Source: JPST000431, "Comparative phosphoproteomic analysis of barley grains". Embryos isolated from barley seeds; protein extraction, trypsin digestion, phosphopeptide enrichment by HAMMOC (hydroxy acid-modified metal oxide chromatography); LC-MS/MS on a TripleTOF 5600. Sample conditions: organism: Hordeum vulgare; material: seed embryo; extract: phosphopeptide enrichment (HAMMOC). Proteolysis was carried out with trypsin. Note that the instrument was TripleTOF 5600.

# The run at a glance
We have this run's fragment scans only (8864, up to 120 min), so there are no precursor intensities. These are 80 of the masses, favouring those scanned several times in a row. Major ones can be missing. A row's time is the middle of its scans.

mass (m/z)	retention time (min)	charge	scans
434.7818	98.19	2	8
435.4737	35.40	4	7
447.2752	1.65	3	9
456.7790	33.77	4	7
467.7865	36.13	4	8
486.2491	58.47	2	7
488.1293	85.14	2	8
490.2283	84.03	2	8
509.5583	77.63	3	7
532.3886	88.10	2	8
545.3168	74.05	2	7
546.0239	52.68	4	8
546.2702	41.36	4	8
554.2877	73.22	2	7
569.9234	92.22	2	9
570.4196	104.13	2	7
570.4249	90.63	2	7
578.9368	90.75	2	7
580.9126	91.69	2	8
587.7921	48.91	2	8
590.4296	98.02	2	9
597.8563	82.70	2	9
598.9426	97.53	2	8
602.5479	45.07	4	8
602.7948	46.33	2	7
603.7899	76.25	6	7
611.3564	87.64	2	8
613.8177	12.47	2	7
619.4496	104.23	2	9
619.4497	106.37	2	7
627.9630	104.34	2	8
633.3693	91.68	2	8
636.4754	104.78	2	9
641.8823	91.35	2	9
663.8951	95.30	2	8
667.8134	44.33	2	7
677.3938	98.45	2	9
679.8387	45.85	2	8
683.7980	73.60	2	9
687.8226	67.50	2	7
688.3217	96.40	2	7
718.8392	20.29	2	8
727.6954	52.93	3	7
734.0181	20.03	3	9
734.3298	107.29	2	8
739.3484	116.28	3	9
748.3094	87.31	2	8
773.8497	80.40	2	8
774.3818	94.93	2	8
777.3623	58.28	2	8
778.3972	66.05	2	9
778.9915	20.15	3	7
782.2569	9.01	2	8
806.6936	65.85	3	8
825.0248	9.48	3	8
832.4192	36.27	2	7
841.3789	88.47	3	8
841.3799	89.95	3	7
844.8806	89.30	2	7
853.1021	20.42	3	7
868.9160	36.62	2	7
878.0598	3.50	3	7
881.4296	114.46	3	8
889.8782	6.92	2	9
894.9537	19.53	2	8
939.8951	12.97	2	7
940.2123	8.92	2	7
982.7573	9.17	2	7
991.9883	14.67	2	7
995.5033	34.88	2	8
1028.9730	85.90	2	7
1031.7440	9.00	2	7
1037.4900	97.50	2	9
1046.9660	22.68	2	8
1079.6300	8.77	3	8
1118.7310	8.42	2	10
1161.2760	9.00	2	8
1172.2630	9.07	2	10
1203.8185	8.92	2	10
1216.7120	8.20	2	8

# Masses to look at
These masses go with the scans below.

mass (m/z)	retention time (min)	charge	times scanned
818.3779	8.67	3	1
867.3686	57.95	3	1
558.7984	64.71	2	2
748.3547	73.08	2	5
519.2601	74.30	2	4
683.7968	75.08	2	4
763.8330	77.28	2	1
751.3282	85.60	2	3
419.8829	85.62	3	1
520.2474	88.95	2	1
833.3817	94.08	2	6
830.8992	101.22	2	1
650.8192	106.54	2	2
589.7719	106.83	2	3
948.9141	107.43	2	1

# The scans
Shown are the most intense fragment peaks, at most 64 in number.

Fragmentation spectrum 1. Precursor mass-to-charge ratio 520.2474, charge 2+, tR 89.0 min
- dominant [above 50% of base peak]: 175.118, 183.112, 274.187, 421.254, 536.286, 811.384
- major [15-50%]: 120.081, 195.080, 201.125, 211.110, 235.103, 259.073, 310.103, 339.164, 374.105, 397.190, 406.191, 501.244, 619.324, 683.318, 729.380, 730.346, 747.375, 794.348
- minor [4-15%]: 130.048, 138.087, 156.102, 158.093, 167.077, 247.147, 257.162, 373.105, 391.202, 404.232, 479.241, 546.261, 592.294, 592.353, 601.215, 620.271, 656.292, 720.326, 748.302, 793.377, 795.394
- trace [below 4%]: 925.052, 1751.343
Interpreted peaks:
| m/z | ion |
|---|---|
| 175.118 | y1 |
| 274.187 | y2 |
| 421.254 | y3 |
| 536.286 | y4 |
| 683.318 | y5 |
| 811.384 | y6 |
| 406.191 | y6++ |
| 158.093 | y1-NH3 |
| 257.162 | y2-NH3 |
| 404.232 | y3-NH3 |
| 747.375 | y6-CH4SO |
| 794.348 | y6-NH3 |
| 397.190 | y6-H2O++ |
| 211.110 | b2-H2O |
| 339.164 | b3-H2O |
| 748.302 | b6-H2O |
| 201.125 | a2 |
| 120.081 | Imm-F |
Suggested sequence: EVQM(ox)DFVR (confident)

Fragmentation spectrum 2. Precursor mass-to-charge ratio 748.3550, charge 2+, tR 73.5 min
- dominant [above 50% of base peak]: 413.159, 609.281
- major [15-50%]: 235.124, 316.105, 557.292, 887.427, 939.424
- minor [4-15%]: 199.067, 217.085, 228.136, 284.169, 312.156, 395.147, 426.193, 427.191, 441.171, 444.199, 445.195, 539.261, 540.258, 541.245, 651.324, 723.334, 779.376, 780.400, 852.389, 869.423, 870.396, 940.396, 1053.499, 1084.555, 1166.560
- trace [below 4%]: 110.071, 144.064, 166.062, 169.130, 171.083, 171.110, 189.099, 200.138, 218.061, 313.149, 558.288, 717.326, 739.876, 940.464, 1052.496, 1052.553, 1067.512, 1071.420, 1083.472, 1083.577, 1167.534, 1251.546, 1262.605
Interpreted peaks:
| m/z | ion |
|---|---|
| 316.105 | y2 |
| 413.159 | y3 |
| 609.281 | y5 |
| 779.376 | y7 |
| 939.424 | y8 |
| 1052.496 | y9 |
| 1166.560 | y10 |
| 217.085 | b2 |
| 557.292 | b5 |
| 717.326 | b6 |
| 887.427 | b8 |
| 395.147 | y3-H2O |
| 1262.605 | y11-NH3 |
| 312.156 | b3-H2O |
| 426.193 | b4-H2O |
| 427.191 | b4-NH3 |
| 540.258 | b5-NH3 |
| 869.423 | b8-H2O |
| 870.396 | b8-NH3 |
| 200.138 | LN-CO internal |
| 228.136 | LN internal |
| 110.071 | Imm-H |
Suggested sequence: DTLNLC(cam)GIPVPHC(cam) (confident)

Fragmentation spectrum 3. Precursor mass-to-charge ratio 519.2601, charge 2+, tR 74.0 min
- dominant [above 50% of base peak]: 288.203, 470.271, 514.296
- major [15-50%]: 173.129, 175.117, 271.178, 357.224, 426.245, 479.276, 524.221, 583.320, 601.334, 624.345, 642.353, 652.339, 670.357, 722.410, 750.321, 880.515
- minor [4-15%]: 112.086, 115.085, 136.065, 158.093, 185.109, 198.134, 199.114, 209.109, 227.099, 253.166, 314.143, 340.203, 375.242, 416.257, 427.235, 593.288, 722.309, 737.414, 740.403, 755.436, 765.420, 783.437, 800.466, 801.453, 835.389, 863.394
Interpreted peaks:
| m/z | ion |
|---|---|
| 175.117 | y1 |
| 288.203 | y2 |
| 514.296 | y4 |
| 357.224 | b3 |
| 524.221 | b4 |
| 750.321 | b6 |
| 863.394 | b7 |
| 158.093 | y1-NH3 |
| 271.178 | y2-NH3 |
| 583.320 | y5-H3PO4 |
| 340.203 | b3-NH3 |
| 426.245 | b4-H3PO4 |
| 652.339 | b6-H3PO4 |
| 765.420 | b7-H3PO4 |
| 173.129 | a2 |
| 470.271 | parent-H3PO4++ |
| 112.086 | Imm-R-NH3 |
Suggested sequence: SLRS(ph)PEIR (probable)

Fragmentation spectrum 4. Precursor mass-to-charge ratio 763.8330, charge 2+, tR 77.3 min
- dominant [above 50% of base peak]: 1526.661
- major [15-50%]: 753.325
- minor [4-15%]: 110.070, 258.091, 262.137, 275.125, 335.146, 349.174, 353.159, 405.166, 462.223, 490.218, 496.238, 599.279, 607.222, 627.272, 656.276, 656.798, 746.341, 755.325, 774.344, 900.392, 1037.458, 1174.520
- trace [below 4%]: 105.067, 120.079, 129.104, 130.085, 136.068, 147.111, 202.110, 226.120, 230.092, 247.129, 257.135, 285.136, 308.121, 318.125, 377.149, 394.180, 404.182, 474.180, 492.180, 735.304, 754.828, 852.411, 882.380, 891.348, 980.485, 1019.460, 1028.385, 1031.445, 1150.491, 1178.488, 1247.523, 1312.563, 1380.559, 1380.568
Interpreted peaks:
| m/z | ion |
|---|---|
| 147.111 | y1 |
| 262.137 | y2 |
| 349.174 | y3 |
| 496.238 | y4 |
| 656.276 | y5 |
| 753.325 | y6 |
| 900.392 | y7 |
| 1037.458 | y8 |
| 1174.520 | y9 |
| 353.159 | b3 |
| 490.218 | b4 |
| 627.272 | b5 |
| 774.344 | b6 |
| 1031.445 | b8 |
| 1178.488 | b9 |
| 1380.559 | b11 |
| 129.104 | y1-H2O |
| 130.085 | y1-NH3 |
| 735.304 | y6-H2O |
| 882.380 | y7-H2O |
| 1019.460 | y8-H2O |
| 335.146 | b3-H2O |
| 1247.523 | b10-H2O |
| 462.223 | a4 |
| 599.279 | a5 |
| 754.828 | parent-H2O++ |
| 755.325 | parent-NH3++ |
| 1526.661 | parent |
| 247.129 | HH-CO internal |
| 258.091 | PC(cam) internal |
| 275.125 | HH internal |
| 285.136 | HF internal |
| 607.222 | PC(cam)FSD internal |
| 110.070 | Imm-H |
| 120.079 | Imm-F |
Suggested sequence: SQHHHFPC(cam)FSDK (confident)

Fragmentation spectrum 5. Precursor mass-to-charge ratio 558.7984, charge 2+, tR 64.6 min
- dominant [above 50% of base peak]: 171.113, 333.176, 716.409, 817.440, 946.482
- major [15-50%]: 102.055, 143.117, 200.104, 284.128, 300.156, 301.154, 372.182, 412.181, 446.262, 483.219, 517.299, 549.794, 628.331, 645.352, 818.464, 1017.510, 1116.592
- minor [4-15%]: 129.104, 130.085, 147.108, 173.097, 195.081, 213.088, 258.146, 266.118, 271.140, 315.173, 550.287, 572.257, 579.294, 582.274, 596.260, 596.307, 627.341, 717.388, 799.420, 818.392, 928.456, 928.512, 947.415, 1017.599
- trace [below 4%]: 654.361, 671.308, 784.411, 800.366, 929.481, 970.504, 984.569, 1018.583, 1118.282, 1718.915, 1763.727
Interpreted peaks:
| m/z | ion |
|---|---|
| 333.176 | y3 |
| 446.262 | y4 |
| 517.299 | y5 |
| 645.352 | y6 |
| 817.440 | y8 |
| 946.482 | y9 |
| 1017.510 | y10 |
| 171.113 | b2 |
| 300.156 | b3 |
| 784.411 | b8 |
| 129.104 | y1-H2O |
| 130.085 | y1-NH3 |
| 258.146 | y2-H2O |
| 627.341 | y6-H2O |
| 628.331 | y6-NH3 |
| 799.420 | y8-H2O |
| 928.456 | y9-H2O |
| 143.117 | a2 |
| 549.794 | parent-H2O++ |
| 550.287 | parent-NH3++ |
| 1116.592 | parent |
| 200.104 | AQ internal |
| 271.140 | AQA internal |
| 102.055 | Imm-E |
Suggested sequence: VAETAQAIGEK (confident)

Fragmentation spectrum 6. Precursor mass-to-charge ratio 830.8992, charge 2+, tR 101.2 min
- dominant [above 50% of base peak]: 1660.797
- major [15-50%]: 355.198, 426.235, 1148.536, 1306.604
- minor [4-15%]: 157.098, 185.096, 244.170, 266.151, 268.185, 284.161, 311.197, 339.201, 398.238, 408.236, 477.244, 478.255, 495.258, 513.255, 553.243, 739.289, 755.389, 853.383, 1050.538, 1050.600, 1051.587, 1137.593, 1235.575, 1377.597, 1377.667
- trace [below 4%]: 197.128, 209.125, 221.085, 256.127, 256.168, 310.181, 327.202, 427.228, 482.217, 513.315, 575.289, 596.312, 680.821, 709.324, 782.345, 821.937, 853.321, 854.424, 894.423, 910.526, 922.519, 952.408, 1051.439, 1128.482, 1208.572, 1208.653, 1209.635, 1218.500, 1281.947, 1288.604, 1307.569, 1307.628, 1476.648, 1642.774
Interpreted peaks:
| m/z | ion |
|---|---|
| 244.170 | y2 |
| 553.243 | y5 |
| 739.289 | y7 |
| 952.408 | y9 |
| 1148.536 | y11 |
| 1235.575 | y12 |
| 1306.604 | y13 |
| 1377.667 | y14 |
| 185.096 | b2 |
| 284.161 | b3 |
| 355.198 | b4 |
| 426.235 | b5 |
| 854.424 | y9-H3PO4 |
| 1050.538 | y11-H3PO4 |
| 1137.593 | y12-H3PO4 |
| 1288.604 | y13-H2O |
| 680.821 | y14-NH3++ |
| 266.151 | b3-H2O |
| 495.258 | b6-H2O |
| 157.098 | a2 |
| 256.168 | a3 |
| 327.202 | a4 |
| 398.238 | a5 |
| 1660.797 | parent |
| 197.128 | PV internal |
| 339.201 | PVAA internal |
Suggested sequence: SPVAASPVVNGEAAS(ph)PK (confident)

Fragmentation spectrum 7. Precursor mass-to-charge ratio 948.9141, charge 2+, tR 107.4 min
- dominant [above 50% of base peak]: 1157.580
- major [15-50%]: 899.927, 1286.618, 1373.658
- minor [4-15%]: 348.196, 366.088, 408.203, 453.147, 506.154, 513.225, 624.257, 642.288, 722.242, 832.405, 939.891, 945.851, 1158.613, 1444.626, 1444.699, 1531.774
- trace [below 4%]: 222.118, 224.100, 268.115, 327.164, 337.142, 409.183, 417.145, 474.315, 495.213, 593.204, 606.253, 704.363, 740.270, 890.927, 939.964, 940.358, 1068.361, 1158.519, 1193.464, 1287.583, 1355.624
Interpreted peaks:
| m/z | ion |
|---|---|
| 704.363 | y6 |
| 832.405 | y7 |
| 1157.580 | y10 |
| 1286.618 | y11 |
| 1373.658 | y12 |
| 1444.699 | y13 |
| 453.147 | b4 |
| 1193.464 | b11 |
| 1355.624 | y12-H2O |
| 513.225 | b6-H3PO4 |
| 593.204 | b6-H2O |
| 722.242 | b7-H2O |
| 899.927 | parent-H3PO4++ |
| 939.891 | parent-H2O++ |
Suggested sequence: S(ph)PTSASEPVEQDDTVVR (likely)

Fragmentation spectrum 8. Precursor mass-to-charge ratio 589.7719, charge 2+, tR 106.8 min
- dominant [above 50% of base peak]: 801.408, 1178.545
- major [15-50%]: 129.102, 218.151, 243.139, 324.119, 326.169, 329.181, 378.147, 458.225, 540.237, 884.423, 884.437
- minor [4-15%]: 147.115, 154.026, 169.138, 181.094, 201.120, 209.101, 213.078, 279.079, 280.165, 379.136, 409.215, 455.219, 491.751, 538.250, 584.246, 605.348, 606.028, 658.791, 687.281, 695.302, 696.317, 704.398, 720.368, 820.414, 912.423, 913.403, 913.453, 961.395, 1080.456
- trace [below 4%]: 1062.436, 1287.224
Interpreted peaks:
| m/z | ion |
|---|---|
| 147.115 | y1 |
| 218.151 | y2 |
| 801.408 | y7 |
| 540.237 | y9++ |
| 378.147 | b3 |
| 961.395 | b8 |
| 201.120 | y2-NH3 |
| 329.181 | y3-H2O |
| 458.225 | y4-H2O |
| 884.437 | y8-H3PO4 |
| 1062.436 | y9-NH3 |
| 280.165 | b3-H3PO4 |
| 169.138 | a2 |
| 1178.545 | parent |
| 455.219 | PDLE internal |
Suggested sequence: VPT(ph)PDLEEAK (probable)

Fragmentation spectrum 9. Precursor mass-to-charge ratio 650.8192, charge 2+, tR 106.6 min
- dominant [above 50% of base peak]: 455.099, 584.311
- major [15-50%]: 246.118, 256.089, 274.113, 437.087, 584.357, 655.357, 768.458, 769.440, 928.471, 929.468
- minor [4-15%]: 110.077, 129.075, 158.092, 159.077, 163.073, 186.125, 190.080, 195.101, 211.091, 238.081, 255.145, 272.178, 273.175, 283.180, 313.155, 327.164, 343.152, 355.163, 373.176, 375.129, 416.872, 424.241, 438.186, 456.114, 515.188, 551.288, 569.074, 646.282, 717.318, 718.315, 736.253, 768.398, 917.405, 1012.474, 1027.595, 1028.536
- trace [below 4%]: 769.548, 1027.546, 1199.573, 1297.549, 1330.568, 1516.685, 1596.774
Interpreted peaks:
| m/z | ion |
|---|---|
| 584.311 | y5 |
| 655.357 | y6 |
| 928.471 | y8 |
| 1027.546 | y9 |
| 373.176 | b4 |
| 646.282 | b6 |
| 717.318 | b7 |
| 158.092 | y1-NH3 |
| 255.145 | y2-NH3 |
| 256.089 | b3-H2O |
| 355.163 | b4-H2O |
| 515.188 | b5-H2O |
Suggested sequence: N(deam)GTVC(cam)LAPTNPR (likely)

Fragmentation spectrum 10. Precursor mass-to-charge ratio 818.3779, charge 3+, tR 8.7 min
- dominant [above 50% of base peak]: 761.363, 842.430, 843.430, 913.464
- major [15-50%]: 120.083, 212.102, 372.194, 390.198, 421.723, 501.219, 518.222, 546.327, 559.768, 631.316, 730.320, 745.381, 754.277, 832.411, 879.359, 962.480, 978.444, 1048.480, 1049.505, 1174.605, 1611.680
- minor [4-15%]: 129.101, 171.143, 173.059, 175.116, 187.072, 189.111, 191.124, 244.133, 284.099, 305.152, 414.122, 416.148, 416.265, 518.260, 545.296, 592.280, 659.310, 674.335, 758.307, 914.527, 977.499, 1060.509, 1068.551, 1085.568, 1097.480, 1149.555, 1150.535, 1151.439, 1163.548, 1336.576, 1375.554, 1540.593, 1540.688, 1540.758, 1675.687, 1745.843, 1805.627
Interpreted peaks:
| m/z | ion |
|---|---|
| 390.198 | y3 |
| 518.260 | y4 |
| 745.381 | y6 |
| 842.430 | y7 |
| 421.723 | y7++ |
| 913.464 | y8 |
| 1174.605 | y11 |
| 592.280 | b5 |
| 978.444 | b9 |
| 1336.576 | b13 |
| 1611.680 | b16 |
| 129.101 | y1-H2O |
| 244.133 | y2-NH3 |
| 372.194 | y3-H2O |
| 1375.554 | b14-H2O |
| 120.083 | Imm-F |
Suggested sequence: KYGQDATN(deam)VGDEGGFAPNIQENK (likely); KYGQ(deam)DATNVGDEGGFAPNIQENK (unlikely)
Localization is not certain.

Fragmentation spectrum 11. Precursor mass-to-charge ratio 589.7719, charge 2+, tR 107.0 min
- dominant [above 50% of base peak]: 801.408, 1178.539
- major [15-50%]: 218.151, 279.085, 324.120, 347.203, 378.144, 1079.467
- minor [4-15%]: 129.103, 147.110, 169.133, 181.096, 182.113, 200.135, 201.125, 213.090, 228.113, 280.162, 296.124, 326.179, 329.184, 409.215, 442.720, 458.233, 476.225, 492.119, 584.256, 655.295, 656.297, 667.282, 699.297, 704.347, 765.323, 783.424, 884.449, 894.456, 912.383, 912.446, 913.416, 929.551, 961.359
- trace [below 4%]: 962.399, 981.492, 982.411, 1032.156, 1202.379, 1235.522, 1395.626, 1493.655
Same precursor as scan 8 and at about the same time. The peaks in common include that scan's b3, y2 and y7.
Interpreted peaks:
| m/z | ion |
|---|---|
| 218.151 | y2 |
| 704.347 | y6 |
| 801.408 | y7 |
| 982.411 | y8 |
| 1079.467 | y9 |
| 378.144 | b3 |
| 129.103 | y1-H2O |
| 201.125 | y2-NH3 |
| 329.184 | y3-H2O |
| 458.233 | y4-H2O |
| 884.449 | y8-H3PO4 |
| 442.720 | y8-H3PO4++ |
| 981.492 | y9-H3PO4 |
| 280.162 | b3-H3PO4 |
| 169.133 | a2 |
| 1178.539 | parent |
| 584.256 | PDLEE internal |
| 655.295 | PDLEEA internal |
Suggested sequence: VPT(ph)PDLEEAK (confident)

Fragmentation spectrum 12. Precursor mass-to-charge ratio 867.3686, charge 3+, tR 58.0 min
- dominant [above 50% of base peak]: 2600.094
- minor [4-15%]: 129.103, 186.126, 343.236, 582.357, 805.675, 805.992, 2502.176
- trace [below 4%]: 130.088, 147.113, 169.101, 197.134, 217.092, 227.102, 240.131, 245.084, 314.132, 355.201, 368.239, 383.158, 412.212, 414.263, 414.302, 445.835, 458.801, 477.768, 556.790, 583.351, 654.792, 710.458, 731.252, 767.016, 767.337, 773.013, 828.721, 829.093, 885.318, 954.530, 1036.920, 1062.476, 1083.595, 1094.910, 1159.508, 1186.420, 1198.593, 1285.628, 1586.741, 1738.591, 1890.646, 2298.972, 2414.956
Interpreted peaks:
| m/z | ion |
|---|---|
| 147.113 | y1 |
| 343.236 | y3 |
| 414.263 | y4 |
| 582.357 | y6 |
| 710.458 | y7 |
| 954.530 | y9 |
| 477.768 | y9++ |
| 1198.593 | y11 |
| 1285.628 | y12 |
| 1586.741 | y15 |
| 2414.956 | y23 |
| 186.126 | b2 |
| 412.212 | b4 |
| 1186.420 | b12 |
| 1890.646 | b18 |
| 129.103 | y1-H2O |
| 130.088 | y1-NH3 |
| 2600.094 | parent |
| 355.201 | KPE internal |
Suggested sequence: GKPES(ph)SSSSSGDESDEDEKPAAPVK (unlikely); GKPESS(ph)SSSSGDESDEDEKPAAPVK (unlikely); GKPESSS(ph)SSSGDESDEDEKPAAPVK (unlikely); GKPESSSS(ph)SSGDESDEDEKPAAPVK (unlikely)
Localization is not certain.

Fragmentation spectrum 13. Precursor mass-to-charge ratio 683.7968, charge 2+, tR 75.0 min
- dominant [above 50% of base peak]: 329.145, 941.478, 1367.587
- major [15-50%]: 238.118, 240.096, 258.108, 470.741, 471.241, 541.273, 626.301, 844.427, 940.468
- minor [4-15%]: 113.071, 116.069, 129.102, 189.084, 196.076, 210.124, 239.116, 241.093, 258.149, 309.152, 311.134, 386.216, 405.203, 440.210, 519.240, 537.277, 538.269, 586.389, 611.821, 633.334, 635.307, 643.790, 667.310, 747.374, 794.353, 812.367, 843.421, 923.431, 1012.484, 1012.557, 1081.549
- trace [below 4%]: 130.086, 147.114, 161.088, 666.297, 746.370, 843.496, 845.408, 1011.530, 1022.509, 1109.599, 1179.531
Interpreted peaks:
| m/z | ion |
|---|---|
| 147.114 | y1 |
| 519.240 | y4 |
| 746.370 | y6 |
| 843.421 | y7 |
| 940.468 | y8 |
| 470.741 | y8++ |
| 1011.530 | y9 |
| 189.084 | b2 |
| 129.102 | y1-H2O |
| 130.086 | y1-NH3 |
| 258.149 | y2-NH3 |
| 923.431 | y8-NH3 |
| 258.108 | b3-H3PO4 |
| 329.145 | b4-H3PO4 |
Suggested sequence: TSS(ph)APPNLDEQK (likely); TS(ph)SAPPNLDEQK (unlikely); T(ph)SSAPPNLDEQK (unlikely)
Localization is not certain.

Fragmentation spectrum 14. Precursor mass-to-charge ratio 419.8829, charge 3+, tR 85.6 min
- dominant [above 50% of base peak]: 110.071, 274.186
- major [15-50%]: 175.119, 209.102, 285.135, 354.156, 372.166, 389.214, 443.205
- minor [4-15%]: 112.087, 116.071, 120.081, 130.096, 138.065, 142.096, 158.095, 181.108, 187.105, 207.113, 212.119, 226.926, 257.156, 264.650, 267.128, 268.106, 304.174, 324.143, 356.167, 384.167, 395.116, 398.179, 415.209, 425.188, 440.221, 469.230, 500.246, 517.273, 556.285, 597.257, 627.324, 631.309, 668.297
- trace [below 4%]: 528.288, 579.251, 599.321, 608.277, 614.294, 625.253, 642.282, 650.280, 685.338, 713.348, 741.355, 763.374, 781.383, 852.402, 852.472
Interpreted peaks:
| m/z | ion |
|---|---|
| 175.119 | y1 |
| 274.186 | y2 |
| 389.214 | y3 |
| 517.273 | y4 |
| 631.309 | y5 |
| 372.166 | b3 |
| 443.205 | b4 |
| 556.285 | b5 |
| 627.324 | b6 |
| 741.355 | b7 |
| 158.095 | y1-NH3 |
| 500.246 | y4-NH3 |
| 614.294 | y5-NH3 |
| 354.156 | b3-H2O |
| 425.188 | b4-H2O |
| 852.402 | b8-NH3 |
| 207.113 | a2 |
| 415.209 | a4 |
| 528.288 | a5 |
| 181.108 | HA-CO internal |
| 209.102 | HA internal |
| 285.135 | FH internal |
| 110.071 | Imm-H |
| 112.087 | Imm-R-NH3 |
| 120.081 | Imm-F |
Suggested sequence: SFHALANQDVR (confident)

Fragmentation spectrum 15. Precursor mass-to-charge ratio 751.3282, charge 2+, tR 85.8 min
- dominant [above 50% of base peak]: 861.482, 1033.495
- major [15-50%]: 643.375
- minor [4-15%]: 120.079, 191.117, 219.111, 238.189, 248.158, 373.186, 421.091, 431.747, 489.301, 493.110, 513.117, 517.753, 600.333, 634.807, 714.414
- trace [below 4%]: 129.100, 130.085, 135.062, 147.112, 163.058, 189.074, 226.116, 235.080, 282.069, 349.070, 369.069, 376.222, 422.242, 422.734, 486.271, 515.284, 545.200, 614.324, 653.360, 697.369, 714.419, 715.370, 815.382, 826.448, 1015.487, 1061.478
Interpreted peaks:
| m/z | ion |
|---|---|
| 147.112 | y1 |
| 515.284 | y5 |
| 643.375 | y6 |
| 714.414 | y7 |
| 861.482 | y8 |
| 130.085 | y1-NH3 |
| 422.242 | y8-H2O++ |
| 422.734 | y8-NH3++ |
| 120.079 | Imm-F |
Suggested sequence: AQNS(ph)C(cam)FAKSSPPK (probable)

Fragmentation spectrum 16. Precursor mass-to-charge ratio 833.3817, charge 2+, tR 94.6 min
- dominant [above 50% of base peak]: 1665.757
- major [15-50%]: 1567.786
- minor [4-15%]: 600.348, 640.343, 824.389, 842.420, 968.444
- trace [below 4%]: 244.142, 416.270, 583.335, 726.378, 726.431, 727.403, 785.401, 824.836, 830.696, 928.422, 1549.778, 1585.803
Interpreted peaks:
| m/z | ion |
|---|---|
| 416.270 | y3 |
| 600.348 | y5 |
| 244.142 | b2 |
| 640.343 | b6 |
| 726.378 | y7-H3PO4 |
| 968.444 | b10-H3PO4 |
| 824.389 | parent-H2O++ |
| 1665.757 | parent |
Suggested sequence: RSPLADSDGS(ph)PSLQR (possible); RSPLADS(ph)DGSPSLQR (unlikely)
Localization is not certain.

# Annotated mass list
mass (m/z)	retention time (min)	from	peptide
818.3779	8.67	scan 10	KYGQDATN(deam)VGDEGGFAPNIQENK (site uncertain)
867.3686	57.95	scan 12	GKPES(ph)SSSSSGDESDEDEKPAAPVK (only a guess)
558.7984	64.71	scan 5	VAETAQAIGEK
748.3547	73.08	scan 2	DTLNLC(cam)GIPVPHC(cam)
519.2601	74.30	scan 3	SLRS(ph)PEIR
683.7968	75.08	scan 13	TSS(ph)APPNLDEQK (site uncertain)
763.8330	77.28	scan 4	SQHHHFPC(cam)FSDK
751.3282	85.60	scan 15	AQNS(ph)C(cam)FAKSSPPK
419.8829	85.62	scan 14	SFHALANQDVR
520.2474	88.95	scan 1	EVQM(ox)DFVR
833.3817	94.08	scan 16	RSPLADSDGS(ph)PSLQR (site uncertain)
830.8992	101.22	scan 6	SPVAASPVVNGEAAS(ph)PK
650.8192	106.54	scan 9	N(deam)GTVC(cam)LAPTNPR (uncertain)
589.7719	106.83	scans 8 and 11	VPT(ph)PDLEEAK
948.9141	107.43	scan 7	S(ph)PTSASEPVEQDDTVVR (uncertain)